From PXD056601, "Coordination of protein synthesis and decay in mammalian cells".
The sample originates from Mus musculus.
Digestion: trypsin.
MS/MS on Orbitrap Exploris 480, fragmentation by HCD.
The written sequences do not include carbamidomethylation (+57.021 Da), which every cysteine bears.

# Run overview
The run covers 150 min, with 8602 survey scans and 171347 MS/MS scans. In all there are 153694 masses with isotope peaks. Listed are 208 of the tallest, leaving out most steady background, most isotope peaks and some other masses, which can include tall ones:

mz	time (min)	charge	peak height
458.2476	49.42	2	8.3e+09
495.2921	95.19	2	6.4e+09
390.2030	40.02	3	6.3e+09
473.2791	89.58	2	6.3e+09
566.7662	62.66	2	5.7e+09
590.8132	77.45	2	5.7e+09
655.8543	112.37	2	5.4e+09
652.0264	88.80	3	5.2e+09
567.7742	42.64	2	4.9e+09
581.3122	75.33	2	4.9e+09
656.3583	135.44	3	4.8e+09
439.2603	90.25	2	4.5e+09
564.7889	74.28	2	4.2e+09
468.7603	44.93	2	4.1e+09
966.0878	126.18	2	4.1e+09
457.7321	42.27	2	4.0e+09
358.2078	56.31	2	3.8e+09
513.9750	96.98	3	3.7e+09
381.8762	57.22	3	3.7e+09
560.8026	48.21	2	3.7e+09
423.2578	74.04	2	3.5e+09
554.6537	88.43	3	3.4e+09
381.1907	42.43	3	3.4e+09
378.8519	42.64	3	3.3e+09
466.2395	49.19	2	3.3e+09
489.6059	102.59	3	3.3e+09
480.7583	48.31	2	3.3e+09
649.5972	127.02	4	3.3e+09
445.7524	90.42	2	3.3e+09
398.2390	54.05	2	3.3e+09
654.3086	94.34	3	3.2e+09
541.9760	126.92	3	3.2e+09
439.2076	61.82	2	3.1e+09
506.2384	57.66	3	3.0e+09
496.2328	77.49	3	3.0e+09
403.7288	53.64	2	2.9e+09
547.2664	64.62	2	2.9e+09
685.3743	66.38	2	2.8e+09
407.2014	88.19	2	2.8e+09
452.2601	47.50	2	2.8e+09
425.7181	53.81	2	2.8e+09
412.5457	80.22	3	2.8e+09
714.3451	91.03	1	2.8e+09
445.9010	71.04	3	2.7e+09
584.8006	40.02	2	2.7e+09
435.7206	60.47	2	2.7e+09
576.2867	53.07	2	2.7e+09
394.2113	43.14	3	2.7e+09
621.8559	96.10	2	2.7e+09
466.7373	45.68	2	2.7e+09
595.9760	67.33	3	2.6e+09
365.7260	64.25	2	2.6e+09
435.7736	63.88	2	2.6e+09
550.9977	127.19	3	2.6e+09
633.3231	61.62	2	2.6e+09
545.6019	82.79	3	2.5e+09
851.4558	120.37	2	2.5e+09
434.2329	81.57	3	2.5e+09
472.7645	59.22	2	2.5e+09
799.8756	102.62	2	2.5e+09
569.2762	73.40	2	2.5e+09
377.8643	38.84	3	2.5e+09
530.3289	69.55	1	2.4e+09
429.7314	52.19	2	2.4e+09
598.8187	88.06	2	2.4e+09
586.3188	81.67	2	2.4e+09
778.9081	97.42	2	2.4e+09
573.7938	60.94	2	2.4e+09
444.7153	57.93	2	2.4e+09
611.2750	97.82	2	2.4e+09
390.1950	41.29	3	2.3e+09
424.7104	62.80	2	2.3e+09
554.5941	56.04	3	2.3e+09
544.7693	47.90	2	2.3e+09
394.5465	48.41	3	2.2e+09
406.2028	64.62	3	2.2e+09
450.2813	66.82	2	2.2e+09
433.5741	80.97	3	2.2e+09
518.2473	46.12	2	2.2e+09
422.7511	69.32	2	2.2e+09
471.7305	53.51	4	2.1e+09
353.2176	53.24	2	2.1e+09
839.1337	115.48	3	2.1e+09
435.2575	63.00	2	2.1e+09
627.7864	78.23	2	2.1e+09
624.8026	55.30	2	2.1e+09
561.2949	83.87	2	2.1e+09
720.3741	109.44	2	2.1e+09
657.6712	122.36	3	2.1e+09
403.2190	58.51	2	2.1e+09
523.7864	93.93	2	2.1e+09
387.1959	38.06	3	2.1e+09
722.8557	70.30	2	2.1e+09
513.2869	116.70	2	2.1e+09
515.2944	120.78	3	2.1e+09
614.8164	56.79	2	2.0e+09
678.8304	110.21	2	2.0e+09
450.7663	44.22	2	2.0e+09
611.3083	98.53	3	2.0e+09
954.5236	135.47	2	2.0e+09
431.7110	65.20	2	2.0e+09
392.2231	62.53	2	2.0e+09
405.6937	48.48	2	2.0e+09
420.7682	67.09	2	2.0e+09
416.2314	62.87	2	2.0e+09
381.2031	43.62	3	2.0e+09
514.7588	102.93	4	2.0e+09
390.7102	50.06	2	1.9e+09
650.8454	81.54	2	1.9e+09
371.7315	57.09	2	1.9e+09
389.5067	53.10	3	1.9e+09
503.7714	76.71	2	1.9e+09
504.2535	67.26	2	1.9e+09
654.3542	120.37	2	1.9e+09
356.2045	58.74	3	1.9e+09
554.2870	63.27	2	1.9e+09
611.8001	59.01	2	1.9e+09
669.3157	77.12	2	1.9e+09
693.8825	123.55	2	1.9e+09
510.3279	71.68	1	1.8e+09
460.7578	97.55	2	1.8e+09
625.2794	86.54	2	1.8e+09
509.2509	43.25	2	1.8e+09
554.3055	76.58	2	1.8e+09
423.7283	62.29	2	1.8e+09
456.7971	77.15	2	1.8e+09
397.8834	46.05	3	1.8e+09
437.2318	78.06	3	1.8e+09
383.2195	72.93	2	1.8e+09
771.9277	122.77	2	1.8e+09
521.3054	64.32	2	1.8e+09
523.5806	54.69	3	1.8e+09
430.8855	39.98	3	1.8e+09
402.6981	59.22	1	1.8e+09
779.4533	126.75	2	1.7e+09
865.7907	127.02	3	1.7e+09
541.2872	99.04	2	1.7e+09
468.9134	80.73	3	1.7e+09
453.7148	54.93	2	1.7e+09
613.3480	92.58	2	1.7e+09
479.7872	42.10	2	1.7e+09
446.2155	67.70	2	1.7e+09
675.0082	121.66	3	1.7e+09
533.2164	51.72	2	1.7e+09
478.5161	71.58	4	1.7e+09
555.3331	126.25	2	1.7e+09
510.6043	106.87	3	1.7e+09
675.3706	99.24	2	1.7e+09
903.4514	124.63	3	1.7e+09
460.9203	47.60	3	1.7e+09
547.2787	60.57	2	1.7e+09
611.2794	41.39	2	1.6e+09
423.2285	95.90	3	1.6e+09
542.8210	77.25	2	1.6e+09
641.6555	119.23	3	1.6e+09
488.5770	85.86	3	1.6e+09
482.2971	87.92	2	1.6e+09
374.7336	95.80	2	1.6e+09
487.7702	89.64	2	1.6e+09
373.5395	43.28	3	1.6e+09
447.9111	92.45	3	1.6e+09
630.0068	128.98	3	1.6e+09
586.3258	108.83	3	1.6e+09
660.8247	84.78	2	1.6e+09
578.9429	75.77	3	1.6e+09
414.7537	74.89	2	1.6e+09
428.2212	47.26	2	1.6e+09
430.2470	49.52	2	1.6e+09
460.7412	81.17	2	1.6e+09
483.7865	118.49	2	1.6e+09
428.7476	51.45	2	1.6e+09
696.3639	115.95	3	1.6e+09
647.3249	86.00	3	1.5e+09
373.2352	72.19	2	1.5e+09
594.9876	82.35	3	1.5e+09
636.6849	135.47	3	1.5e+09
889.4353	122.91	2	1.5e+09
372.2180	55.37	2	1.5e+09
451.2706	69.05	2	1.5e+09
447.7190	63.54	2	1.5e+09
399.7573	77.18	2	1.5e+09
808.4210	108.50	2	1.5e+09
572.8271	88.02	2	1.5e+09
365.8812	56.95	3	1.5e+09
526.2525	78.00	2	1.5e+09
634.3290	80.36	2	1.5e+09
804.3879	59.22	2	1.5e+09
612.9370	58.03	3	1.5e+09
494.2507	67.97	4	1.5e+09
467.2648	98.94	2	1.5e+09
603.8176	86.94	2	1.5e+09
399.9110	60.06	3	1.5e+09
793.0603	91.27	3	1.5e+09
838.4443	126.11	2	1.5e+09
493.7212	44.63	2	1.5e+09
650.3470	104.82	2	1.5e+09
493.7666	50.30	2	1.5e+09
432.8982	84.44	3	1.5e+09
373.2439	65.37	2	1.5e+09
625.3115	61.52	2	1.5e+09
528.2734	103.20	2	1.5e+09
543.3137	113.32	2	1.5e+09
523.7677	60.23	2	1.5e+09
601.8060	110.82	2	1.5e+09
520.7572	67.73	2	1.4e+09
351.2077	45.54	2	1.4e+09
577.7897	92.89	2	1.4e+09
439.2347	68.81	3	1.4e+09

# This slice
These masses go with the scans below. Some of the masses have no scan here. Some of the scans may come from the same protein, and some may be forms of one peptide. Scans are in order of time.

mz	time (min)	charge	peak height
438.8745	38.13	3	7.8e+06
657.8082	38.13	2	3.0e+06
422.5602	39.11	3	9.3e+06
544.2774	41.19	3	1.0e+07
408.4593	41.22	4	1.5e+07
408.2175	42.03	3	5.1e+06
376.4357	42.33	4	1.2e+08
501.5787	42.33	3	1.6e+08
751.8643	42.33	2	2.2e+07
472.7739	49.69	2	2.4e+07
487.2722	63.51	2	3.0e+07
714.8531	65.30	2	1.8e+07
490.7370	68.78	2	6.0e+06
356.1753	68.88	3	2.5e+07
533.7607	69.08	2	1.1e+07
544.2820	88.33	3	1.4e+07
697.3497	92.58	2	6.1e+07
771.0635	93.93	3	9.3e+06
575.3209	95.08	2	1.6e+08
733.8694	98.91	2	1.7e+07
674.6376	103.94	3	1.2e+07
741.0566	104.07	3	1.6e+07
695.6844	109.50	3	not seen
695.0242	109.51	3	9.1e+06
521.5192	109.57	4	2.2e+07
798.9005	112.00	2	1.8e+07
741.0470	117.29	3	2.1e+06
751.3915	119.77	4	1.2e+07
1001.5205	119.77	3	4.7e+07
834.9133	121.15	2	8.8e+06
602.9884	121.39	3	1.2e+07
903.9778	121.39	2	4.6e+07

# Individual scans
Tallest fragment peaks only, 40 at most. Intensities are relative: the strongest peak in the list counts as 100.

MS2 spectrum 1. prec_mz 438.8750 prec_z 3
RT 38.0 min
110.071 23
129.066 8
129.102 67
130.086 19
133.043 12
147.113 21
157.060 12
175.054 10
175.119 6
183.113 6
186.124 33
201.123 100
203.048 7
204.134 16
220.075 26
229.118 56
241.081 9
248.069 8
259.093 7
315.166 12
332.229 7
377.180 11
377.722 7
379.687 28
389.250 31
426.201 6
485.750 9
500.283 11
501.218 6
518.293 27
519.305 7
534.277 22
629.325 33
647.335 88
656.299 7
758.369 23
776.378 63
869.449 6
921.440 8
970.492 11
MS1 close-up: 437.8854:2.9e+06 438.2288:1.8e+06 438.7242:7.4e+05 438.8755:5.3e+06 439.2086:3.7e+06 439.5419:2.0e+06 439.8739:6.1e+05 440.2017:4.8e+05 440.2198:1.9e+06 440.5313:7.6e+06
Peptide: CSPTDDRAPPAK
Chance of being right: 90%
Not ruled out: none found
Peak assignments:
110.071 23 [?]
129.066 8 [?]
129.102 67 [y1-H2O+]
130.086 19 [y1-NH3+]
133.043 12 [a1+]
147.113 21 [y1+]
157.060 12 [?]
175.054 10 [?]
175.119 6 [?]
183.113 6 [?]
186.124 33 [?]
201.123 100 [y2-NH3+]
203.048 7 [?]
204.134 16 [?]
220.075 26 [a2+]
229.118 56 [?]
241.081 9 [?]
248.069 8 [b2+]
259.093 7 [?]
315.166 12 [?]
332.229 7 [?]
377.180 11 [?]
377.722 7 [?]
379.687 28 [?]
389.250 31 [?]
426.201 6 [?]
485.750 9 [y9++]
500.283 11 [?]
501.218 6 [?]
518.293 27 [?]
519.305 7 [?]
534.277 22 [y10++]
629.325 33 [?]
647.335 88 [?]
656.299 7 [PTDDRA internal]
758.369 23 [?]
776.378 63 [?]
869.449 6 [y8+]
921.440 8 [?]
970.492 11 [y9+]

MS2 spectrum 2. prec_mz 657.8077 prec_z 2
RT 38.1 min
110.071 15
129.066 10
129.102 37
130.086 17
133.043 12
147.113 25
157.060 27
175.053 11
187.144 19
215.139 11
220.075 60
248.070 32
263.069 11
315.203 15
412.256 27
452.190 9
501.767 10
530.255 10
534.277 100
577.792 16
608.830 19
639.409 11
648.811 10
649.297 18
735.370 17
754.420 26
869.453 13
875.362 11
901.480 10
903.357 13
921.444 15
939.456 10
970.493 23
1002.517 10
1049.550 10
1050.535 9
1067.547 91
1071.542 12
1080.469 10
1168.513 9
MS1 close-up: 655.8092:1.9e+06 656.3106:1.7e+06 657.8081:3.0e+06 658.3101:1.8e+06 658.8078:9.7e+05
The same neutral mass as scan 1, at another charge and at about the same time. Shared peaks include scan 1's b2+, y1+, y8+, y9+ and y10++.
Peptide: CSPTDDRAPPAK
Chance of being right: 99%
Not ruled out: none found
Peak assignments:
110.071 15 [?]
129.066 10 [?]
129.102 37 [y1-H2O+]
130.086 17 [y1-NH3+]
133.043 12 [a1+]
147.113 25 [y1+]
157.060 27 [?]
175.053 11 [?]
187.144 19 [?]
215.139 11 [?]
220.075 60 [a2+]
248.070 32 [b2+]
263.069 11 [?]
315.203 15 [y3+]
412.256 27 [y4+]
452.190 9 [b8++]
501.767 10 [?]
530.255 10 [?]
534.277 100 [y10++]
577.792 16 [y11++]
608.830 19 [?]
639.409 11 [?]
648.811 10 [precursor-H2O++]
649.297 18 [precursor-NH3++]
735.370 17 [?]
754.420 26 [y7+]
869.453 13 [y8+]
875.362 11 [a8+]
901.480 10 [?]
903.357 13 [b8+]
921.444 15 [?]
939.456 10 [?]
970.493 23 [y9+]
1002.517 10 [?]
1049.550 10 [y10-H2O+]
1050.535 9 [?]
1067.547 91 [y10+]
1071.542 12 [?]
1080.469 10 [?]
1168.513 9 [b11+]

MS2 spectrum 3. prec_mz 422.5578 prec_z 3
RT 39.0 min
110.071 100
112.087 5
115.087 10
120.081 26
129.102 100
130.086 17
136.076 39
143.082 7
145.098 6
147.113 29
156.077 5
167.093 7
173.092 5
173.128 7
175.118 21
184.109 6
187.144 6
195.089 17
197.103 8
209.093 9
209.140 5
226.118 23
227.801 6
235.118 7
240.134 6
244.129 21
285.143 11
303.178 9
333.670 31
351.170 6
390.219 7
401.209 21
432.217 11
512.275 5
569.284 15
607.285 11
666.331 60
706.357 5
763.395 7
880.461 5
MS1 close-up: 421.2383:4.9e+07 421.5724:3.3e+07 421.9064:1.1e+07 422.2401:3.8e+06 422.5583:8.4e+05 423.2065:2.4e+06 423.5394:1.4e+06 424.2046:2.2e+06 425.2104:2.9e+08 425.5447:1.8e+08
Peptide: DKAATLPHEQR
Chance of being right: 98%
Not ruled out: none found
Peak assignments:
110.071 100 [Imm-H]
112.087 5 [Imm-R-NH3]
115.087 10 [AA-CO internal]
120.081 26 [?]
129.102 100 [?]
130.086 17 [?]
136.076 39 [?]
143.082 7 [AA internal]
145.098 6 [AT-CO internal]
147.113 29 [?]
156.077 5 [?]
167.093 7 [?]
173.092 5 [AT internal]
173.128 7 [?]
175.118 21 [y1+]
184.109 6 [?]
187.144 6 [?]
195.089 17 [?]
197.103 8 [?]
209.093 9 [?]
209.140 5 [?]
226.118 23 [b2-H2O+]
227.801 6 [?]
235.118 7 [PH internal]
240.134 6 [?]
244.129 21 [b2+]
285.143 11 [y4++]
303.178 9 [y2+]
333.670 31 [y5++]
351.170 6 [?]
390.219 7 [?]
401.209 21 [?]
432.217 11 [y3+]
512.275 5 [?]
569.284 15 [y4+]
607.285 11 [?]
666.331 60 [y5+]
706.357 5 [?]
763.395 7 [?]
880.461 5 [y7+]

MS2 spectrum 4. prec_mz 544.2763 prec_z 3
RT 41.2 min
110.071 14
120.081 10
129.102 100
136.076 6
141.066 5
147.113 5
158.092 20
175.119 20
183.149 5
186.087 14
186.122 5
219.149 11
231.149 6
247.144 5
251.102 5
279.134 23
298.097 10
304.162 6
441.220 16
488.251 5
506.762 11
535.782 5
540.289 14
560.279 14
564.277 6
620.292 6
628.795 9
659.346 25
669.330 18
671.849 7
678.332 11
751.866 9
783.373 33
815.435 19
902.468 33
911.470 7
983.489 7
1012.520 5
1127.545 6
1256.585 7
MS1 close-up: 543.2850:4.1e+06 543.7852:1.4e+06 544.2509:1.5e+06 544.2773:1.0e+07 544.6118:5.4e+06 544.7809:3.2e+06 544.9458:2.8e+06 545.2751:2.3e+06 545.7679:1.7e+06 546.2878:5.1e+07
Peptide: KFVEDTKNEVHER
Chance of being right: 99%
Not ruled out: none found
Peak assignments:
110.071 14 [Imm-H]
120.081 10 [Imm-F]
129.102 100 [?]
136.076 6 [?]
141.066 5 [?]
147.113 5 [?]
158.092 20 [y1-NH3+]
175.119 20 [y1+]
183.149 5 [?]
186.087 14 [?]
186.122 5 [?]
219.149 11 [FV-CO internal]
231.149 6 [?]
247.144 5 [FV internal]
251.102 5 [?]
279.134 23 [?]
298.097 10 [?]
304.162 6 [y2+]
441.220 16 [y3+]
488.251 5 [?]
506.762 11 [y8++]
535.782 5 [?]
540.289 14 [y4+]
560.279 14 [?]
564.277 6 [y9++]
620.292 6 [?]
628.795 9 [y10++]
659.346 25 [?]
669.330 18 [y5+]
671.849 7 [?]
678.332 11 [y11++]
751.866 9 [y12++]
783.373 33 [y6+]
815.435 19 [?]
902.468 33 [?]
911.470 7 [y7+]
983.489 7 [?]
1012.520 5 [y8+]
1127.545 6 [y9+]
1256.585 7 [y10+]

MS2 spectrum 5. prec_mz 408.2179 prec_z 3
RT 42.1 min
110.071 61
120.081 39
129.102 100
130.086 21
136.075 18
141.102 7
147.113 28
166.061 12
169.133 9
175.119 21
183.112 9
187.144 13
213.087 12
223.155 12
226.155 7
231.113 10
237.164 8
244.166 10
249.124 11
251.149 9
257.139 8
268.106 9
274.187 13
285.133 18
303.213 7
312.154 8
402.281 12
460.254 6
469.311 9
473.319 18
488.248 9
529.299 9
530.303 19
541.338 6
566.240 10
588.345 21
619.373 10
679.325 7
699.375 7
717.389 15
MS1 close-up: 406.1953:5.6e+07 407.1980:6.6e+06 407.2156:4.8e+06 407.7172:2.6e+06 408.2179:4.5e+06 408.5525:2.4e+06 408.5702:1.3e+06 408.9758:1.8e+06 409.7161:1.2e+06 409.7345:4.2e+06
Peptide: TKEFEDAVRK
Chance of being right: 99%
Not ruled out: none found
Peak assignments:
110.071 61 [?]
120.081 39 [Imm-F]
129.102 100 [y1-H2O+]
130.086 21 [y1-NH3+]
136.075 18 [?]
141.102 7 [?]
147.113 28 [y1+]
166.061 12 [?]
169.133 9 [?]
175.119 21 [?]
183.112 9 [?]
187.144 13 [?]
213.087 12 [?]
223.155 12 [?]
226.155 7 [?]
231.113 10 [?]
237.164 8 [y4++]
244.166 10 [?]
249.124 11 [?]
251.149 9 [?]
257.139 8 [?]
268.106 9 [?]
274.187 13 [?]
285.133 18 [?]
303.213 7 [y2+]
312.154 8 [?]
402.281 12 [y3+]
460.254 6 [?]
469.311 9 [?]
473.319 18 [y4+]
488.248 9 [b4-H2O+]
529.299 9 [?]
530.303 19 [?]
541.338 6 [?]
566.240 10 [?]
588.345 21 [y5+]
619.373 10 [?]
679.325 7 [?]
699.375 7 [y6-H2O+]
717.389 15 [y6+]

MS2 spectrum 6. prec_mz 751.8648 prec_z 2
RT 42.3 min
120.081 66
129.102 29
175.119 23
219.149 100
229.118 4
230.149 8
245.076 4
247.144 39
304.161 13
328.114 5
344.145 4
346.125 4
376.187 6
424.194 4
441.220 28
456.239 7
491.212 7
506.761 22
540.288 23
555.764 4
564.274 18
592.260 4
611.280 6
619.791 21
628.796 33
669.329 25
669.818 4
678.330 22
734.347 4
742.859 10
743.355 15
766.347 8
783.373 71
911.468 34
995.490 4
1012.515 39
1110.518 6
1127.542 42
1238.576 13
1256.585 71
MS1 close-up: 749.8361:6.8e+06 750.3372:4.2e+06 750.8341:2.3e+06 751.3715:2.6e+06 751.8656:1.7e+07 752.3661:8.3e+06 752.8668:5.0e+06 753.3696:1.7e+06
Compared with scan 4, the neutral mass is about 128.09 Da lighter. Recurring here: that scan's y7+, y8+, y8++, y9+, y9++, y10+, y10++ and y11++.
Peptide: FVEDTKNEVHER
Chance of being right: 99%
Not ruled out: none found
Peak assignments:
120.081 66 [Imm-F]
129.102 29 [?]
175.119 23 [y1+]
219.149 100 [a2+]
229.118 4 [VE internal]
230.149 8 [TK internal]
245.076 4 [ED internal]
247.144 39 [b2+]
304.161 13 [y2+]
328.114 5 [EDT-H2O internal]
344.145 4 [VED internal]
346.125 4 [EDT internal]
376.187 6 [b3+]
424.194 4 [y3-NH3+]
441.220 28 [y3+]
456.239 7 [y7++]
491.212 7 [b4+]
506.761 22 [y8++]
540.288 23 [y4+]
555.764 4 [y9-NH3++]
564.274 18 [y9++]
592.260 4 [b5+]
611.280 6 [?]
619.791 21 [y10-H2O++]
628.796 33 [y10++]
669.329 25 [y5+]
669.818 4 [y11-NH3++]
678.330 22 [y11++]
734.347 4 [?]
742.859 10 [precursor-H2O++]
743.355 15 [precursor-NH3++]
766.347 8 [y6-NH3+]
783.373 71 [y6+]
911.468 34 [y7+]
995.490 4 [y8-NH3+]
1012.515 39 [y8+]
1110.518 6 [y9-NH3+]
1127.542 42 [y9+]
1238.576 13 [y10-H2O+]
1256.585 71 [y10+]

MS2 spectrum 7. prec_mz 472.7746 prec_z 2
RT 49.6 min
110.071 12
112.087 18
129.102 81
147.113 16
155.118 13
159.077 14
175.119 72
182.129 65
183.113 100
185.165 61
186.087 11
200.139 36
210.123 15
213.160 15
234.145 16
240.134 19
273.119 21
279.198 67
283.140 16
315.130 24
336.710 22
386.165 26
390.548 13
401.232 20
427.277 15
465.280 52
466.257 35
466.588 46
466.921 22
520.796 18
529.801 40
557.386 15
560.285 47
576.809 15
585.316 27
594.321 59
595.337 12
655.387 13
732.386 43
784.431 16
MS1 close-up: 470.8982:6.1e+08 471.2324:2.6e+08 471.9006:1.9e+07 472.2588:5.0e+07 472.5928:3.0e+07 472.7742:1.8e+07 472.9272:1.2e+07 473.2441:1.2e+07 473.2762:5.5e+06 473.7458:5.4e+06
Peptide: IVANEAISK
Chance of being right: 90%
Not ruled out: none found
Peak assignments:
110.071 12 [?]
112.087 18 [?]
129.102 81 [y1-H2O+]
147.113 16 [y1+]
155.118 13 [?]
159.077 14 [?]
175.119 72 [?]
182.129 65 [?]
183.113 100 [?]
185.165 61 [a2+]
186.087 11 [?]
200.139 36 [?]
210.123 15 [?]
213.160 15 [b2+]
234.145 16 [y2+]
240.134 19 [?]
273.119 21 [?]
279.198 67 [?]
283.140 16 [?]
315.130 24 [?]
336.710 22 [?]
386.165 26 [?]
390.548 13 [?]
401.232 20 [y4-NH3+]
427.277 15 [?]
465.280 52 [?]
466.257 35 [?]
466.588 46 [?]
466.921 22 [?]
520.796 18 [?]
529.801 40 [?]
557.386 15 [?]
560.285 47 [?]
576.809 15 [?]
585.316 27 [?]
594.321 59 [?]
595.337 12 [?]
655.387 13 [?]
732.386 43 [y7+]
784.431 16 [?]

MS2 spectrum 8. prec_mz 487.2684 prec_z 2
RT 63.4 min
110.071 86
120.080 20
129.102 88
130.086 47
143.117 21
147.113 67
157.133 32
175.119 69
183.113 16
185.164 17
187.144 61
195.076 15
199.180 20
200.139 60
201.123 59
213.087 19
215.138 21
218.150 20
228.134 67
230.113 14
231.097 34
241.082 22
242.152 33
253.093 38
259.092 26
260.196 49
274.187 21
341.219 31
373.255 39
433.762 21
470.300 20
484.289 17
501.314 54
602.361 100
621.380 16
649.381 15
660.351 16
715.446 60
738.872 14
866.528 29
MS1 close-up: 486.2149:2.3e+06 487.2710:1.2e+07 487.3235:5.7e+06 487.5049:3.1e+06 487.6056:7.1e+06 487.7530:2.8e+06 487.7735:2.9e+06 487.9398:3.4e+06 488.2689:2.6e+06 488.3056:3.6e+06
Peptide: EELTQVVR
Chance of being right: 99%
Not ruled out: none found
Peak assignments:
110.071 86 [?]
120.080 20 [?]
129.102 88 [?]
130.086 47 [?]
143.117 21 [?]
147.113 67 [?]
157.133 32 [?]
175.119 69 [y1+]
183.113 16 [?]
185.164 17 [?]
187.144 61 [?]
195.076 15 [?]
199.180 20 [?]
200.139 60 [?]
201.123 59 [?]
213.087 19 [?]
215.138 21 [?]
218.150 20 [?]
228.134 67 [?]
230.113 14 [?]
231.097 34 [a2+]
241.082 22 [b2-H2O+]
242.152 33 [?]
253.093 38 [?]
259.092 26 [b2+]
260.196 49 [?]
274.187 21 [y2+]
341.219 31 [?]
373.255 39 [y3+]
433.762 21 [?]
470.300 20 [?]
484.289 17 [y4-NH3+]
501.314 54 [y4+]
602.361 100 [y5+]
621.380 16 [?]
649.381 15 [?]
660.351 16 [?]
715.446 60 [y6+]
738.872 14 [?]
866.528 29 [?]

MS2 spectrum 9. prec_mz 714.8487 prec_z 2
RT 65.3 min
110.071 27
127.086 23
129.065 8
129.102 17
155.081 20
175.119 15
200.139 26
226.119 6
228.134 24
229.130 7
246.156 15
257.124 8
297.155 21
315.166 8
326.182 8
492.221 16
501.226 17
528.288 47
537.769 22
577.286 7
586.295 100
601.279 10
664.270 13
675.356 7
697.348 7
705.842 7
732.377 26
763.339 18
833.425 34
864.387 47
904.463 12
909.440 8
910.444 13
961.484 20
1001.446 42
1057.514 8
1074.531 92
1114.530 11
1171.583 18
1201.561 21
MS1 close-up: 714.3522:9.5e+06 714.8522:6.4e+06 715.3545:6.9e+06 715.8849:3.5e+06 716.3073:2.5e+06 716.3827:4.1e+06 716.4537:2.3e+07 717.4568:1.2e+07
Peptide: NLSLHTVCEEAR
Chance of being right: 99%
Not ruled out: none found
Peak assignments:
110.071 27 [Imm-H]
127.086 23 [?]
129.065 8 [?]
129.102 17 [?]
155.081 20 [?]
175.119 15 [y1+]
200.139 26 [a2+]
226.119 6 [?]
228.134 24 [b2+]
229.130 7 [y2-NH3+]
246.156 15 [y2+]
257.124 8 [?]
297.155 21 [b3-H2O+]
315.166 8 [b3+]
326.182 8 [?]
492.221 16 [y8-H2O++]
501.226 17 [y8++]
528.288 47 [?]
537.769 22 [?]
577.286 7 [?]
586.295 100 [?]
601.279 10 [y10++]
664.270 13 [y5+]
675.356 7 [?]
697.348 7 [?]
705.842 7 [precursor-H2O++]
732.377 26 [?]
763.339 18 [y6+]
833.425 34 [?]
864.387 47 [y7+]
904.463 12 [?]
909.440 8 [?]
910.444 13 [?]
961.484 20 [?]
1001.446 42 [y8+]
1057.514 8 [?]
1074.531 92 [?]
1114.530 11 [y9+]
1171.583 18 [?]
1201.561 21 [y10+]

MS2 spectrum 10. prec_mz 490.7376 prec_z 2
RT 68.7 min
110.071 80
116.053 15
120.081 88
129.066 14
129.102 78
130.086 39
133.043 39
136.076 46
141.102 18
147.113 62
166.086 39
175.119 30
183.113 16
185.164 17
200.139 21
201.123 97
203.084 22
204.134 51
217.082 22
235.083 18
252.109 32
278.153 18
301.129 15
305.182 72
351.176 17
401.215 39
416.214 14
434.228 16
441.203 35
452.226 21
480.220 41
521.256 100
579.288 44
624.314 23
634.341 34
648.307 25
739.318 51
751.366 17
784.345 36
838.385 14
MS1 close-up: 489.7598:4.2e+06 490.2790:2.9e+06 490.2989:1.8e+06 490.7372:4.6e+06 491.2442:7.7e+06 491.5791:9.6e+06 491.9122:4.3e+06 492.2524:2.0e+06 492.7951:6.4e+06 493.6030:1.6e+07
Peptide: VPCGFAAMK
Chance of being right: 99%
Not ruled out: none found
Peak assignments:
110.071 80 [?]
116.053 15 [?]
120.081 88 [Imm-F]
129.066 14 [?]
129.102 78 [y1-H2O+]
130.086 39 [y1-NH3+]
133.043 39 [Imm-C(cam)]
136.076 46 [?]
141.102 18 [?]
147.113 62 [y1+]
166.086 39 [?]
175.119 30 [?]
183.113 16 [?]
185.164 17 [?]
200.139 21 [?]
201.123 97 [?]
203.084 22 [?]
204.134 51 [?]
217.082 22 [?]
235.083 18 [?]
252.109 32 [?]
278.153 18 [y2+]
301.129 15 [?]
305.182 72 [?]
351.176 17 [?]
401.215 39 [?]
416.214 14 [?]
434.228 16 [?]
441.203 35 [y8++]
452.226 21 [?]
480.220 41 [?]
521.256 100 [?]
579.288 44 [?]
624.314 23 [y6+]
634.341 34 [?]
648.307 25 [?]
739.318 51 [?]
751.366 17 [?]
784.345 36 [y7+]
838.385 14 [?]
Apparently also in the isolation window: DLNHVCVISETGK [z=3] - 204.134 y2+; 305.182 y3+; 480.220 b4+; 521.256 y5+; 579.288 b5+; 634.341 y6+; 739.318 b6+; 838.385 b7+

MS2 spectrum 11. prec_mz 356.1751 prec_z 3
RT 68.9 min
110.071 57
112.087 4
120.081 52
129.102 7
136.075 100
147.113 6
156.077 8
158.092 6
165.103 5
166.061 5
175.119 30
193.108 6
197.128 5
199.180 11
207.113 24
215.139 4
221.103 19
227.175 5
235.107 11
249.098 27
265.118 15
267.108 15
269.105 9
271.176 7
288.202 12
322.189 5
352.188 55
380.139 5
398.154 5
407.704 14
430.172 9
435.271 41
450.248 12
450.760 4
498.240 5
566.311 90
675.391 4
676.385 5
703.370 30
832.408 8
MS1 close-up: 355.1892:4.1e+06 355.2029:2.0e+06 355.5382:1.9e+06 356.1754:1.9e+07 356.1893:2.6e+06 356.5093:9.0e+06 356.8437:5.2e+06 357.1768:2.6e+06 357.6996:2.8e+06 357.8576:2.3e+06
Peptide: AYEHMFLR
Chance of being right: 99%
Not ruled out: none found
Peak assignments:
110.071 57 [Imm-H]
112.087 4 [Imm-R-NH3]
120.081 52 [Imm-F]
129.102 7 [?]
136.075 100 [Imm-Y]
147.113 6 [?]
156.077 8 [?]
158.092 6 [y1-NH3+]
165.103 5 [?]
166.061 5 [?]
175.119 30 [y1+]
193.108 6 [?]
197.128 5 [?]
199.180 11 [?]
207.113 24 [a2+]
215.139 4 [?]
221.103 19 [?]
227.175 5 [?]
235.107 11 [b2+]
249.098 27 [EH-H2O internal]
265.118 15 [?]
267.108 15 [EH internal]
269.105 9 [HM internal]
271.176 7 [y2-NH3+]
288.202 12 [y2+]
322.189 5 [?]
352.188 55 [y5++]
380.139 5 [?]
398.154 5 [?]
407.704 14 [y6-H2O++]
430.172 9 [YEH internal]
435.271 41 [y3+]
450.248 12 [?]
450.760 4 [?]
498.240 5 [y7++]
566.311 90 [y4+]
675.391 4 [?]
676.385 5 [?]
703.370 30 [y5+]
832.408 8 [y6+]

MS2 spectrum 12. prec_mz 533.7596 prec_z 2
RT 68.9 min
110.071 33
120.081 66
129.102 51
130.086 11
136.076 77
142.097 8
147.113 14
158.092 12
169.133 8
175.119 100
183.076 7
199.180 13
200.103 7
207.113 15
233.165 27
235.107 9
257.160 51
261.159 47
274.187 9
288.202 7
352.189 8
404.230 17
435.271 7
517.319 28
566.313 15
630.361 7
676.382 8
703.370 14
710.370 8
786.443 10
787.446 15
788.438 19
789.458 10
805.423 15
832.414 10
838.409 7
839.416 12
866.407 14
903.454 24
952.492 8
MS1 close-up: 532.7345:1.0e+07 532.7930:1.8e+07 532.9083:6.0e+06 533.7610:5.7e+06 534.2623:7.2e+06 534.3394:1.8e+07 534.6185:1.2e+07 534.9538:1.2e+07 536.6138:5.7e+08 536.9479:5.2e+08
Same neutral mass as scan 11, in a different charge state and at about the same time. Recurring here: that scan's b2+, y1+, y2+, y3+, y4+, y5+, y5++ and y6+.
Peptide: AYEHMFLR
Chance of being right: 99%
Not ruled out: none found
Peak assignments:
110.071 33 [Imm-H]
120.081 66 [Imm-F]
129.102 51 [?]
130.086 11 [?]
136.076 77 [Imm-Y]
142.097 8 [?]
147.113 14 [?]
158.092 12 [y1-NH3+]
169.133 8 [?]
175.119 100 [y1+]
183.076 7 [?]
199.180 13 [?]
200.103 7 [?]
207.113 15 [a2+]
233.165 27 [FL-CO internal]
235.107 9 [b2+]
257.160 51 [?]
261.159 47 [FL internal]
274.187 9 [?]
288.202 7 [y2+]
352.189 8 [y5++]
404.230 17 [?]
435.271 7 [y3+]
517.319 28 [?]
566.313 15 [y4+]
630.361 7 [?]
676.382 8 [?]
703.370 14 [y5+]
710.370 8 [?]
786.443 10 [?]
787.446 15 [?]
788.438 19 [?]
789.458 10 [?]
805.423 15 [?]
832.414 10 [y6+]
838.409 7 [?]
839.416 12 [?]
866.407 14 [?]
903.454 24 [?]
952.492 8 [?]

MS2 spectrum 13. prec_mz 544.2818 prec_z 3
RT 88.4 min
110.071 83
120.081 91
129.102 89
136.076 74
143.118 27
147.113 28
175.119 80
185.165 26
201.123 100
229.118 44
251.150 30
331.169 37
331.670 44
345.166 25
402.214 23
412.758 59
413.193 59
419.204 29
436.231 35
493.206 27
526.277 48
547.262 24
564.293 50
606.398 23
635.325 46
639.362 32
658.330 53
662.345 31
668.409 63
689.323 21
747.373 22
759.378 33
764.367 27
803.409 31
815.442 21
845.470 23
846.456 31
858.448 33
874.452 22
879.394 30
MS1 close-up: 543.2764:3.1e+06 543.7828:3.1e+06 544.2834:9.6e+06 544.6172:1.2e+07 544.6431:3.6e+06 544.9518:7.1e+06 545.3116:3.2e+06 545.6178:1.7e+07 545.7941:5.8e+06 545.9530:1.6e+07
Peptide: FQHIIIDEAQNFR
Chance of being right: 99%
Not ruled out: none found
Peak assignments:
110.071 83 [Imm-H]
120.081 91 [Imm-F]
129.102 89 [?]
136.076 74 [?]
143.118 27 [?]
147.113 28 [?]
175.119 80 [y1+]
185.165 26 [?]
201.123 100 [?]
229.118 44 [?]
251.150 30 [?]
331.169 37 [?]
331.670 44 [?]
345.166 25 [?]
402.214 23 [?]
412.758 59 [?]
413.193 59 [b3+]
419.204 29 [y3-NH3+]
436.231 35 [y3+]
493.206 27 [?]
526.277 48 [b4+]
547.262 24 [y4-NH3+]
564.293 50 [y4+]
606.398 23 [?]
635.325 46 [y5+]
639.362 32 [b5+]
658.330 53 [?]
662.345 31 [?]
668.409 63 [?]
689.323 21 [?]
747.373 22 [?]
759.378 33 [?]
764.367 27 [y6+]
803.409 31 [?]
815.442 21 [?]
845.470 23 [?]
846.456 31 [?]
858.448 33 [?]
874.452 22 [?]
879.394 30 [y7+]

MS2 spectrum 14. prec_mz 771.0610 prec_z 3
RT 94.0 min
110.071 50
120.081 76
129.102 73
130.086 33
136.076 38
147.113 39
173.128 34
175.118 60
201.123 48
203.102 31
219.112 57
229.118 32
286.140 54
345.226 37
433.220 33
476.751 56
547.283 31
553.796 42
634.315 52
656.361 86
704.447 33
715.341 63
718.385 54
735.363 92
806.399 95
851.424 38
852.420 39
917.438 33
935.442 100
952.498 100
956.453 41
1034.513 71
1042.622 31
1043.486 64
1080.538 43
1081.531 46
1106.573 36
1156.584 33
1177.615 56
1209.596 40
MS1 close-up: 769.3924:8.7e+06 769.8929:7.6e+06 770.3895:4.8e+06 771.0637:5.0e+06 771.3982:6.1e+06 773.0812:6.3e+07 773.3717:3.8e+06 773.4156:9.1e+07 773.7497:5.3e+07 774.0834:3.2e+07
Peptide: LVQHILGTEDAVVEATSSDAVR at M+1
Chance of being right: 85%
Not ruled out: none found
Peak assignments:
110.071 50 [Imm-H]
120.081 76 [?]
129.102 73 [?]
130.086 33 [?]
136.076 38 [?]
147.113 39 [?]
173.128 34 [?]
175.118 60 [y1+]
201.123 48 [?]
203.102 31 [?]
219.112 57 [?]
229.118 32 [?]
286.140 54 [DAV internal]
345.226 37 [y3+]
433.220 33 [?]
476.751 56 [?]
547.283 31 [y5+]
553.796 42 [b10++]
634.315 52 [y6+]
656.361 86 [?]
704.447 33 [b6+]
715.341 63 [?]
718.385 54 [?]
735.363 92 [y7+]
806.399 95 [y8+]
851.424 38 [y17-H2O++]
852.420 39 [?]
917.438 33 [y9-H2O+]
935.442 100 [y9+]
952.498 100 [?]
956.453 41 [?]
1034.513 71 [y10+]
1042.622 31 [?]
1043.486 64 [?]
1080.538 43 [?]
1081.531 46 [?]
1106.573 36 [b10+]
1156.584 33 [?]
1177.615 56 [b11+]
1209.596 40 [?]

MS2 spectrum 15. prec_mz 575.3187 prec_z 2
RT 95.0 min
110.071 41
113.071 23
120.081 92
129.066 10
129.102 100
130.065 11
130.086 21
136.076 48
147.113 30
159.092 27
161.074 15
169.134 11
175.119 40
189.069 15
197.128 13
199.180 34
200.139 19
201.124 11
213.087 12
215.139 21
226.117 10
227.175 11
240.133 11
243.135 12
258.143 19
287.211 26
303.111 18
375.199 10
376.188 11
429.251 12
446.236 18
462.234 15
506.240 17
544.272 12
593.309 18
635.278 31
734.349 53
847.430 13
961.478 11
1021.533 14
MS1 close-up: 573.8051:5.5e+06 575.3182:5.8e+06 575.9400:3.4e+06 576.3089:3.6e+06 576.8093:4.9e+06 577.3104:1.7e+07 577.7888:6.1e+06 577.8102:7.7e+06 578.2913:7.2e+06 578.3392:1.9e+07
Peptide: KALDFLWEK
Chance of being right: 99%
Not ruled out: none found
Peak assignments:
110.071 41 [?]
113.071 23 [?]
120.081 92 [Imm-F]
129.066 10 [?]
129.102 100 [y1-H2O+]
130.065 11 [?]
130.086 21 [y1-NH3+]
136.076 48 [?]
147.113 30 [y1+]
159.092 27 [Imm-W]
161.074 15 [?]
169.134 11 [?]
175.119 40 [?]
189.069 15 [?]
197.128 13 [?]
199.180 34 [?]
200.139 19 [b2+]
201.124 11 [?]
213.087 12 [?]
215.139 21 [?]
226.117 10 [?]
227.175 11 [?]
240.133 11 [?]
243.135 12 [?]
258.143 19 [y2-H2O+]
287.211 26 [?]
303.111 18 [?]
375.199 10 [?]
376.188 11 [LDF internal]
429.251 12 [?]
446.236 18 [?]
462.234 15 [y3+]
506.240 17 [?]
544.272 12 [?]
593.309 18 [?]
635.278 31 [?]
734.349 53 [?]
847.430 13 [?]
961.478 11 [?]
1021.533 14 [y8+]

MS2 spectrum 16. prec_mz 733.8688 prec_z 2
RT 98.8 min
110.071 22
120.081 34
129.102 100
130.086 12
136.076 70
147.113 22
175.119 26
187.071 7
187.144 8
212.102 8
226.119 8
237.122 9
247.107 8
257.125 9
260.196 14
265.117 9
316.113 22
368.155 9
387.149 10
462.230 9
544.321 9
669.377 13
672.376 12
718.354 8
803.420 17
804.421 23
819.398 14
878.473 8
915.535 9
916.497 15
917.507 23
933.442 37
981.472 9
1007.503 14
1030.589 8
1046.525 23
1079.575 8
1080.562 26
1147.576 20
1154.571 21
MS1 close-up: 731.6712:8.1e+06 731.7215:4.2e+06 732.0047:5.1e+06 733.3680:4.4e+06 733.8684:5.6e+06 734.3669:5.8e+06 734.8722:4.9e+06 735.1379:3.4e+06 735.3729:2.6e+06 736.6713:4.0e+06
Peptide: GVYTLNTEEWVR
Chance of being right: 99%
Not ruled out: none found
Peak assignments:
110.071 22 [?]
120.081 34 [?]
129.102 100 [a2+]
130.086 12 [?]
136.076 70 [Imm-Y]
147.113 22 [?]
175.119 26 [y1+]
187.071 7 [?]
187.144 8 [?]
212.102 8 [?]
226.119 8 [?]
237.122 9 [YT-CO internal]
247.107 8 [YT-H2O internal]
257.125 9 [?]
260.196 14 [?]
265.117 9 [YT internal]
316.113 22 [?]
368.155 9 [?]
387.149 10 [?]
462.230 9 [?]
544.321 9 [?]
669.377 13 [?]
672.376 12 [?]
718.354 8 [y5+]
803.420 17 [?]
804.421 23 [?]
819.398 14 [y6+]
878.473 8 [?]
915.535 9 [?]
916.497 15 [?]
917.507 23 [?]
933.442 37 [y7+]
981.472 9 [?]
1007.503 14 [?]
1030.589 8 [?]
1046.525 23 [y8+]
1079.575 8 [?]
1080.562 26 [?]
1147.576 20 [y9+]
1154.571 21 [?]
Apparently also in the isolation window: EGAQYLMQAAGLGR [z=2] - 187.071 b2+; 544.321 y6+; 672.376 y7+; 803.420 y8+; 916.497 y9+

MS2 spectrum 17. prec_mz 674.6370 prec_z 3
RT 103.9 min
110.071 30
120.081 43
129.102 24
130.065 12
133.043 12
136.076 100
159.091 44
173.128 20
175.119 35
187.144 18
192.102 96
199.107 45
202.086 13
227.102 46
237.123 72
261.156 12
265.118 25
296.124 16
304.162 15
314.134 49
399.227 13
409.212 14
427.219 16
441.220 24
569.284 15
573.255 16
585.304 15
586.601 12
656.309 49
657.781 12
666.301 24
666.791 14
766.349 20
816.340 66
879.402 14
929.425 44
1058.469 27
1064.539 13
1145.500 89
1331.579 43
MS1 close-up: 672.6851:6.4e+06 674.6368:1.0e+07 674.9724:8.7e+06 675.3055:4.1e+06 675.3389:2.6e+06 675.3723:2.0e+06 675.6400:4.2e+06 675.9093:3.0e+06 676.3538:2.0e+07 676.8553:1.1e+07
Peptide: YTPESLWSELCSQHER
Chance of being right: 99%
Not ruled out: none found
Peak assignments:
110.071 30 [Imm-H]
120.081 43 [?]
129.102 24 [?]
130.065 12 [?]
133.043 12 [Imm-C(cam)]
136.076 100 [Imm-Y]
159.091 44 [Imm-W]
173.128 20 [?]
175.119 35 [y1+]
187.144 18 [?]
192.102 96 [?]
199.107 45 [TP internal]
202.086 13 [?]
227.102 46 [PE internal]
237.123 72 [a2+]
261.156 12 [?]
265.118 25 [b2+]
296.124 16 [PES-H2O internal]
304.162 15 [y2+]
314.134 49 [PES internal]
399.227 13 [?]
409.212 14 [?]
427.219 16 [PESL internal]
441.220 24 [y3+]
569.284 15 [y4+]
573.255 16 [y9++]
585.304 15 [?]
586.601 12 [y14+++]
656.309 49 [y5+]
657.781 12 [y10-NH3++]
666.301 24 [?]
666.791 14 [?]
766.349 20 [y12++]
816.340 66 [y6+]
879.402 14 [y14++]
929.425 44 [y7+]
1058.469 27 [y8+]
1064.539 13 [?]
1145.500 89 [y9+]
1331.579 43 [y10+]

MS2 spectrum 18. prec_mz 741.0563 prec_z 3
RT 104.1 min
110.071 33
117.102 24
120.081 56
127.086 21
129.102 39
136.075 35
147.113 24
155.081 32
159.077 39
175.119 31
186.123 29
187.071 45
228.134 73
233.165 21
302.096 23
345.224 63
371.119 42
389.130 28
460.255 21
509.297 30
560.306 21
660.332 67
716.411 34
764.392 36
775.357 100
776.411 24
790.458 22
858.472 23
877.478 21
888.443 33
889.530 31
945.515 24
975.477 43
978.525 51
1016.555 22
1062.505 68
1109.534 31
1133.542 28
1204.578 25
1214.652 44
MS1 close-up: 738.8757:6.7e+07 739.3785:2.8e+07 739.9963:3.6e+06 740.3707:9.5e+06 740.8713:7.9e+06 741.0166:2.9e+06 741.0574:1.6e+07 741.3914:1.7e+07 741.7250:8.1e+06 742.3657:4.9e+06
Peptide: VQLVQHAIQAASSIDAEDGLR
Chance of being right: 99%
Not ruled out: none found
Peak assignments:
110.071 33 [Imm-H]
117.102 24 [?]
120.081 56 [?]
127.086 21 [?]
129.102 39 [?]
136.075 35 [?]
147.113 24 [?]
155.081 32 [?]
159.077 39 [AS internal]
175.119 31 [y1+]
186.123 29 [?]
187.071 45 [DA internal]
228.134 73 [b2+]
233.165 21 [?]
302.096 23 [EDG internal]
345.224 63 [y3+]
371.119 42 [?]
389.130 28 [?]
460.255 21 [y4+]
509.297 30 [b9++]
560.306 21 [?]
660.332 67 [y6+]
716.411 34 [?]
764.392 36 [?]
775.357 100 [y7+]
776.411 24 [?]
790.458 22 [?]
858.472 23 [?]
877.478 21 [?]
888.443 33 [y8+]
889.530 31 [b8+]
945.515 24 [?]
975.477 43 [y9+]
978.525 51 [?]
1016.555 22 [?]
1062.505 68 [y10+]
1109.534 31 [?]
1133.542 28 [y11+]
1204.578 25 [y12+]
1214.652 44 [?]

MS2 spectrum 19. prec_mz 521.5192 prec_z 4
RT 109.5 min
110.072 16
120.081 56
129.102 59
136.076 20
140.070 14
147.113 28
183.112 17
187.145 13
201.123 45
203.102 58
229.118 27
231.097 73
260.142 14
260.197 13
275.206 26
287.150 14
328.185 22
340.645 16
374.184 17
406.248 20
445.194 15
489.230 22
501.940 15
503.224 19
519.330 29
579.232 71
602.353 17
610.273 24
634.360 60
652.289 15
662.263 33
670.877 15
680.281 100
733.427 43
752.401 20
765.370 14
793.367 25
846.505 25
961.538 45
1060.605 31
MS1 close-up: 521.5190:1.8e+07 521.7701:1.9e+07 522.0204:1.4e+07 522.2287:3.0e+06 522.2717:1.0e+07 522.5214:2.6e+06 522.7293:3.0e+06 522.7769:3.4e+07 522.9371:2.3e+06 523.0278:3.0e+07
Peptide: FRCDTLTEVDLVDLMKK
Chance of being right: 99%
Not ruled out: none found
Peak assignments:
110.072 16 [?]
120.081 56 [Imm-F]
129.102 59 [y1-H2O+]
136.076 20 [?]
140.070 14 [?]
147.113 28 [y1+]
183.112 17 [?]
187.145 13 [?]
201.123 45 [EV-CO internal]
203.102 58 [TE-CO internal]
229.118 27 [EV internal]
231.097 73 [TE internal]
260.142 14 [MK internal]
260.197 13 [?]
275.206 26 [y2+]
287.150 14 [b2-NH3+]
328.185 22 [VDL internal]
340.645 16 [b5++]
374.184 17 [?]
406.248 20 [y3+]
445.194 15 [TEVD internal]
489.230 22 [?]
501.940 15 [?]
503.224 19 [b8-H2O++]
519.330 29 [y4+]
579.232 71 [b4+]
602.353 17 [?]
610.273 24 [b10-H2O++]
634.360 60 [y5+]
652.289 15 [a5+]
662.263 33 [?]
670.877 15 [?]
680.281 100 [b5+]
733.427 43 [y6+]
752.401 20 [?]
765.370 14 [a6+]
793.367 25 [b6+]
846.505 25 [y7+]
961.538 45 [y8+]
1060.605 31 [y9+]

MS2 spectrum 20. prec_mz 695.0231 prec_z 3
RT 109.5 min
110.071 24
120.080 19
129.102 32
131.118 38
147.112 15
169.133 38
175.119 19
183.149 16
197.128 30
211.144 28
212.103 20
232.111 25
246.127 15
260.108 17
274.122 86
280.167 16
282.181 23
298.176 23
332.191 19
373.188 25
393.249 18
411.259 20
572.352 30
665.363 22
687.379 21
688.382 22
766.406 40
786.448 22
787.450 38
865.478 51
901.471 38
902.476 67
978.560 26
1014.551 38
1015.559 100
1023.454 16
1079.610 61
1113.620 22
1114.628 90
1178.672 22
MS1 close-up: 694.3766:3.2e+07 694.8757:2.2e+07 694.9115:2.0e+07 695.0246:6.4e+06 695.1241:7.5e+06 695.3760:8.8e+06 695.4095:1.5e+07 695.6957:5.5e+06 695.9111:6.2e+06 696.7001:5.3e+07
Peptide: FRCDTLTEVDLVDLMKK
Chance of being right: 60%
Not ruled out: none found
Peak assignments:
110.071 24 [?]
120.080 19 [Imm-F]
129.102 32 [y1-H2O+]
131.118 38 [?]
147.112 15 [y1+]
169.133 38 [?]
175.119 19 [?]
183.149 16 [?]
197.128 30 [?]
211.144 28 [?]
212.103 20 [?]
232.111 25 [?]
246.127 15 [?]
260.108 17 [?]
274.122 86 [?]
280.167 16 [?]
282.181 23 [?]
298.176 23 [?]
332.191 19 [?]
373.188 25 [?]
393.249 18 [?]
411.259 20 [?]
572.352 30 [?]
665.363 22 [?]
687.379 21 [?]
688.382 22 [?]
766.406 40 [?]
786.448 22 [?]
787.450 38 [?]
865.478 51 [?]
901.471 38 [?]
902.476 67 [?]
978.560 26 [?]
1014.551 38 [?]
1015.559 100 [?]
1023.454 16 [b8+]
1079.610 61 [?]
1113.620 22 [?]
1114.628 90 [?]
1178.672 22 [?]
Apparently also in the isolation window: ICVLDVDLQGVR [z=2] - 175.119 y1+; 274.122 b2+; 373.188 b3+; 572.352 y5+; 687.379 y6+; 786.448 y7+; 901.471 y8+; 1014.551 y9+; 1113.620 y10+

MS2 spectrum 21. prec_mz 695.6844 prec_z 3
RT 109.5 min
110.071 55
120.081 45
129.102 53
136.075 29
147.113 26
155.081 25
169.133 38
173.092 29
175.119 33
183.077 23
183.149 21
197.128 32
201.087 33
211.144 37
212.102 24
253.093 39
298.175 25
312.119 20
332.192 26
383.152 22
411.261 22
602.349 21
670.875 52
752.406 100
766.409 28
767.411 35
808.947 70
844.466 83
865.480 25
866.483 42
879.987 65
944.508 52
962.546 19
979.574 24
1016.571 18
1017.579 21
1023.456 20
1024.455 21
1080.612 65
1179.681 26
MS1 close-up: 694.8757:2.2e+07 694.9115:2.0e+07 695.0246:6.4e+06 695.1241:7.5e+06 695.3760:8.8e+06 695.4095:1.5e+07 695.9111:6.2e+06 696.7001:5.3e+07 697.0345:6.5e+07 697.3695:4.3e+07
Peptide: FRCDTLTEVDLVDLMKK at M+2
Chance of being right: 55%
Not ruled out: none found
Peak assignments:
110.071 55 [?]
120.081 45 [Imm-F]
129.102 53 [y1-H2O+]
136.075 29 [?]
147.113 26 [y1+]
155.081 25 [?]
169.133 38 [?]
173.092 29 [?]
175.119 33 [?]
183.077 23 [?]
183.149 21 [?]
197.128 32 [?]
201.087 33 [?]
211.144 37 [?]
212.102 24 [?]
253.093 39 [?]
298.175 25 [?]
312.119 20 [?]
332.192 26 [?]
383.152 22 [?]
411.261 22 [?]
602.349 21 [?]
670.875 52 [?]
752.406 100 [?]
766.409 28 [?]
767.411 35 [?]
808.947 70 [?]
844.466 83 [?]
865.480 25 [?]
866.483 42 [?]
879.987 65 [?]
944.508 52 [y8-NH3+]
962.546 19 [?]
979.574 24 [?]
1016.571 18 [?]
1017.579 21 [?]
1023.456 20 [b8+]
1024.455 21 [b8+ isotope]
1080.612 65 [?]
1179.681 26 [?]

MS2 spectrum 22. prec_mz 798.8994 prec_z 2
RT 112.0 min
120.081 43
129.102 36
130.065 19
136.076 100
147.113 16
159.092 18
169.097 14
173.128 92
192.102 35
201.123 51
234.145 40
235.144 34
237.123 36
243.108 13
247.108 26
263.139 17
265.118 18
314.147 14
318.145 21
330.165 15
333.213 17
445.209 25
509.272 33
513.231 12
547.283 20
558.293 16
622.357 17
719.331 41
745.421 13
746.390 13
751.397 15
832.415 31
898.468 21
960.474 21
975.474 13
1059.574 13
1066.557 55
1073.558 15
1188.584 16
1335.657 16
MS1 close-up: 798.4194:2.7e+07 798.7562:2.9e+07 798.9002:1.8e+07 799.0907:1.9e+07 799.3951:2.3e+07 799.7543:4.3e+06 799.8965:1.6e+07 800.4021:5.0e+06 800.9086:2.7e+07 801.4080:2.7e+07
Peptide: SLESNPAFEIFQSK
Chance of being right: 99%
Not ruled out: none found
Peak assignments:
120.081 43 [Imm-F]
129.102 36 [y1-H2O+]
130.065 19 [?]
136.076 100 [?]
147.113 16 [y1+]
159.092 18 [?]
169.097 14 [?]
173.128 92 [a2+]
192.102 35 [?]
201.123 51 [b2+]
234.145 40 [y2+]
235.144 34 [?]
237.123 36 [?]
243.108 13 [?]
247.108 26 [?]
263.139 17 [?]
265.118 18 [?]
314.147 14 [?]
318.145 21 [?]
330.165 15 [b3+]
333.213 17 [?]
445.209 25 [PAFE internal]
509.272 33 [y4+]
513.231 12 [b5-H2O+]
547.283 20 [?]
558.293 16 [PAFEI internal]
622.357 17 [y5+]
719.331 41 [?]
745.421 13 [?]
746.390 13 [?]
751.397 15 [y6+]
832.415 31 [?]
898.468 21 [y7+]
960.474 21 [?]
975.474 13 [?]
1059.574 13 [?]
1066.557 55 [y9+]
1073.558 15 [?]
1188.584 16 [?]
1335.657 16 [?]

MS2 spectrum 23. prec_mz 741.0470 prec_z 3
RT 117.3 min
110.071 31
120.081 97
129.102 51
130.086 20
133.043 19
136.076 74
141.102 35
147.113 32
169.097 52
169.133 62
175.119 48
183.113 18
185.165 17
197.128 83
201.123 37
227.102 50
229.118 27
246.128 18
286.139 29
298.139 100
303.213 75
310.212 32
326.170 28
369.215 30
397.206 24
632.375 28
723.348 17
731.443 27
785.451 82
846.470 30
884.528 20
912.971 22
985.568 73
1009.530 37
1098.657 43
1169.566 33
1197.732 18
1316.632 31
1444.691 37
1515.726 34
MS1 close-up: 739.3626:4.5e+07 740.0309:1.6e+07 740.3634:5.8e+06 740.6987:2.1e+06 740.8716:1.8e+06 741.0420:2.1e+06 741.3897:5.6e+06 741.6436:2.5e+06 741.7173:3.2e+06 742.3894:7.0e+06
Peptide: APEVPVIAGAFCYDVTLDKR
Chance of being right: 99%
Not ruled out: none found
Peak assignments:
110.071 31 [?]
120.081 97 [Imm-F]
129.102 51 [?]
130.086 20 [?]
133.043 19 [Imm-C(cam)]
136.076 74 [Imm-Y]
141.102 35 [a2+]
147.113 32 [?]
169.097 52 [b2+]
169.133 62 [VP-CO internal]
175.119 48 [y1+]
183.113 18 [VT-H2O internal]
185.165 17 [?]
197.128 83 [VP internal]
201.123 37 [VT internal]
227.102 50 [PE internal]
229.118 27 [EV internal]
246.128 18 [?]
286.139 29 [?]
298.139 100 [b3+]
303.213 75 [y2+]
310.212 32 [PVI internal]
326.170 28 [PEV internal]
369.215 30 [a4+]
397.206 24 [b4+]
632.375 28 [y5+]
723.348 17 [?]
731.443 27 [y6+]
785.451 82 [?]
846.470 30 [y7+]
884.528 20 [?]
912.971 22 [y16++]
985.568 73 [?]
1009.530 37 [y8+]
1098.657 43 [?]
1169.566 33 [y9+]
1197.732 18 [?]
1316.632 31 [y10+]
1444.691 37 [y12+]
1515.726 34 [y13+]
Apparently also in the isolation window: EGVVITVPAIISER [z=2] - 286.139 b3+; 785.451 y7+; 985.568 y9+; 1098.657 y10+

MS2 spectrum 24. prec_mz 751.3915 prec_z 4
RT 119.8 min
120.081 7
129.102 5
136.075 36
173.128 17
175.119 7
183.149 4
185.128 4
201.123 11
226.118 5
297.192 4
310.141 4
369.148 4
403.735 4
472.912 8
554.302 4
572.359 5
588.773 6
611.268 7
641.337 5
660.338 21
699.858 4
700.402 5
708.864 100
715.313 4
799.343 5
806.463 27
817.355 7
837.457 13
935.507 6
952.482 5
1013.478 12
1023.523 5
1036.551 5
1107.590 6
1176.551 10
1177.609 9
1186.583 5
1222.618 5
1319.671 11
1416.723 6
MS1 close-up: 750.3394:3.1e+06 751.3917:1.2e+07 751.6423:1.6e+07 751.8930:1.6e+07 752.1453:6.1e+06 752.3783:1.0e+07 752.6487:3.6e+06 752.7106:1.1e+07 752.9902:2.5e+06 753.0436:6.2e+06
Peptide: TVEEGAETPVYLALLPPDATEPHGQLVR
Chance of being right: 90%
Not ruled out: none found
Peak assignments:
120.081 7 [?]
129.102 5 [?]
136.075 36 [Imm-Y]
173.128 17 [a2+]
175.119 7 [y1+]
183.149 4 [?]
185.128 4 [LA internal]
201.123 11 [b2+]
226.118 5 [?]
297.192 4 [?]
310.141 4 [PPD internal]
369.148 4 [?]
403.735 4 [y7++]
472.912 8 [y13+++]
554.302 4 [y10++]
572.359 5 [?]
588.773 6 [?]
611.268 7 [PPDATE internal]
641.337 5 [?]
660.338 21 [y12++]
699.858 4 [y13-H2O++]
700.402 5 [?]
708.864 100 [y13++]
715.313 4 [?]
799.343 5 [b8-H2O+]
806.463 27 [y7+]
817.355 7 [b8+]
837.457 13 [?]
935.507 6 [y8+]
952.482 5 [?]
1013.478 12 [b10+]
1023.523 5 [?]
1036.551 5 [y9+]
1107.590 6 [y10+]
1176.551 10 [b11+]
1177.609 9 [?]
1186.583 5 [?]
1222.618 5 [y11+]
1319.671 11 [y12+]
1416.723 6 [y13+]

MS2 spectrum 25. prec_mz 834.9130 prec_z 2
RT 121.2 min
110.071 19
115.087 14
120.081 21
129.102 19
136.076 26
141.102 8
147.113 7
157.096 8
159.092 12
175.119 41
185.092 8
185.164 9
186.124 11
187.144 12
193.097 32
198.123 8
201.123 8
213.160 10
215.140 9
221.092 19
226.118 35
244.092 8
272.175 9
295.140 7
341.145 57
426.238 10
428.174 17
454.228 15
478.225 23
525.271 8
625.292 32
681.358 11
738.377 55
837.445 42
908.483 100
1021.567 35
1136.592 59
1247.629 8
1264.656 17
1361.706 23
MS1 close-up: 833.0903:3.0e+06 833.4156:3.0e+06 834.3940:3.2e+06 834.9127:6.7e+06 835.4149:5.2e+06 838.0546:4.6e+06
Peptide: GYSPQDIAVLFSTDR
Chance of being right: 99%
Not ruled out: none found
Peak assignments:
110.071 19 [?]
115.087 14 [?]
120.081 21 [Imm-F]
129.102 19 [?]
136.076 26 [Imm-Y]
141.102 8 [?]
147.113 7 [?]
157.096 8 [SP-CO internal]
159.092 12 [?]
175.119 41 [y1+]
185.092 8 [SP internal]
185.164 9 [VL-CO internal]
186.124 11 [?]
187.144 12 [?]
193.097 32 [a2+]
198.123 8 [PQ-CO internal]
201.123 8 [?]
213.160 10 [VL internal]
215.140 9 [?]
221.092 19 [b2+]
226.118 35 [PQ internal]
244.092 8 [QD internal]
272.175 9 [?]
295.140 7 [?]
341.145 57 [PQD internal]
426.238 10 [?]
428.174 17 [?]
454.228 15 [PQDI internal]
478.225 23 [y4+]
525.271 8 [?]
625.292 32 [y5+]
681.358 11 [y12++]
738.377 55 [y6+]
837.445 42 [y7+]
908.483 100 [y8+]
1021.567 35 [y9+]
1136.592 59 [y10+]
1247.629 8 [y11-NH3+]
1264.656 17 [y11+]
1361.706 23 [y12+]

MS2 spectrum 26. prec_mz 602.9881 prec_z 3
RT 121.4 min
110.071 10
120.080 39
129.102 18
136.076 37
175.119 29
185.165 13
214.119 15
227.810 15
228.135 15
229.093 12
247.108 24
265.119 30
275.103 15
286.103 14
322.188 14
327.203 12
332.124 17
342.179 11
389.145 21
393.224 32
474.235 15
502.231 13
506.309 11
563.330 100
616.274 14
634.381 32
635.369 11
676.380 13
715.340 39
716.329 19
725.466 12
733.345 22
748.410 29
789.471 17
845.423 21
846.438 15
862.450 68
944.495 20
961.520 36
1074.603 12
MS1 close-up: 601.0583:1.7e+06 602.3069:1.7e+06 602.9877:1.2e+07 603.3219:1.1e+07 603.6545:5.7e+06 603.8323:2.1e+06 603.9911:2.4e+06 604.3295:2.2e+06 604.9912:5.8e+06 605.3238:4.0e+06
Peptide: EYGGLNVLVNNAGIAFR
Chance of being right: 99%
Not ruled out: none found
Peak assignments:
110.071 10 [?]
120.080 39 [Imm-F]
129.102 18 [?]
136.076 37 [Imm-Y]
175.119 29 [y1+]
185.165 13 [?]
214.119 15 [NV internal]
227.810 15 [?]
228.135 15 [LN internal]
229.093 12 [NN internal]
247.108 24 [?]
265.119 30 [a2+]
275.103 15 [b2-H2O+]
286.103 14 [?]
322.188 14 [y2+]
327.203 12 [LNV internal]
332.124 17 [b3-H2O+]
342.179 11 [GGLN internal]
389.145 21 [b4-H2O+]
393.224 32 [y3+]
474.235 15 [?]
502.231 13 [b5-H2O+]
506.309 11 [y4+]
563.330 100 [y5+]
616.274 14 [b6-H2O+]
634.381 32 [?]
635.369 11 [?]
676.380 13 [?]
715.340 39 [b7-H2O+]
716.329 19 [b7-NH3+]
725.466 12 [?]
733.345 22 [b7+]
748.410 29 [y7+]
789.471 17 [?]
845.423 21 [y8-NH3+]
846.438 15 [b8+]
862.450 68 [y8+]
944.495 20 [y9-NH3+]
961.520 36 [y9+]
1074.603 12 [y10+]

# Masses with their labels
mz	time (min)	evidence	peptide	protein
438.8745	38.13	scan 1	CSPTDDRAPPAK	Slfn9
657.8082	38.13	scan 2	CSPTDDRAPPAK	Slfn9
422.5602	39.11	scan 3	DKAATLPHEQR	Aagab
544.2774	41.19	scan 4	KFVEDTKNEVHER	Cbr3
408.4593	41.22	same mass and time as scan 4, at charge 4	KFVEDTKNEVHER	Cbr3
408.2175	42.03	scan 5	TKEFEDAVRK	Edem3
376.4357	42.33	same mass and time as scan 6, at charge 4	FVEDTKNEVHER	Cbr3
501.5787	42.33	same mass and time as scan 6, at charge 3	FVEDTKNEVHER	Cbr3
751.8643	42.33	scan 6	FVEDTKNEVHER	Cbr3
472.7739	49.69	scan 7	IVANEAISK	Slfn9
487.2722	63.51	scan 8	EELTQVVR	Slfn9 (or a close relative)
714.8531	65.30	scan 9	NLSLHTVCEEAR	Lias
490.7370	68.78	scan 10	VPCGFAAMK	Edem3
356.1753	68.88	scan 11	AYEHMFLR	Slfn9
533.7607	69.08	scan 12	AYEHMFLR	Slfn9
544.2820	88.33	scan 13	FQHIIIDEAQNFR	Slfn9
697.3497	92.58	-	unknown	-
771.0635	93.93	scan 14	LVQHILGTEDAVVEATSSDAVR at M+1	Aagab
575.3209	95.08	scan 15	KALDFLWEK	Edem3
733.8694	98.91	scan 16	GVYTLNTEEWVR	Slfn9
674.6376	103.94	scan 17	YTPESLWSELCSQHER	Slfn9
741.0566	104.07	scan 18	VQLVQHAIQAASSIDAEDGLR	Edem3
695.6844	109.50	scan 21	FRCDTLTEVDLVDLMKK at M+2 (uncertain)	Cbr3, if the peptide is right
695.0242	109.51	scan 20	FRCDTLTEVDLVDLMKK (uncertain)	Cbr3, if the peptide is right
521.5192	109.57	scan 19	FRCDTLTEVDLVDLMKK	Cbr3
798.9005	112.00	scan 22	SLESNPAFEIFQSK	Slfn9 (or a close relative)
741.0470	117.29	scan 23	APEVPVIAGAFCYDVTLDKR	Mrpl39
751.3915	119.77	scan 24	TVEEGAETPVYLALLPPDATEPHGQLVR	Cbr3
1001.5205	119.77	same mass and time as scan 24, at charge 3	TVEEGAETPVYLALLPPDATEPHGQLVR	Cbr3
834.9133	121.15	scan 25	GYSPQDIAVLFSTDR	Slfn9
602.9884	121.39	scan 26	EYGGLNVLVNNAGIAFR	Cbr3
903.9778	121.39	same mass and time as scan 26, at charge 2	EYGGLNVLVNNAGIAFR	Cbr3

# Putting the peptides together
- Scans 1, 2, 7, 8, 11, 12, 13, 16, 17, 22 and 25: 9 peptides of Schlafen family member 9 (Slfn9, B1ARD6). These scans cover residues 160-171, 180-193, 267-275, 336-347, 407-422, 664-676, 727-734, 804-818 and 822-829 of its 910 residues. 2 of the peptides could also come from a close relative.
- Scans 3 and 14: 2 peptides of Alpha- and gamma-adaptin-binding protein p34 (Aagab, Q8R2R3). These scans cover residues 22-43 and 275-285 of its 316 residues.
- Scans 4, 6, 19, 24 and 26: 5 peptides of Carbonyl reductase [NADPH] 3 (Cbr3, Q8K354). These scans cover residues 80-96, 158-186 and 243-270 of its 277 residues. Scans 20 and 21 may belong here too.
- Scans 5, 10, 15 and 18: 4 peptides of ER degradation-enhancing alpha-mannosidase-like protein 3 (Edem3, Q2HXL6). These scans cover residues 121-130, 255-263, 440-448 and 608-628 of its 931 residues.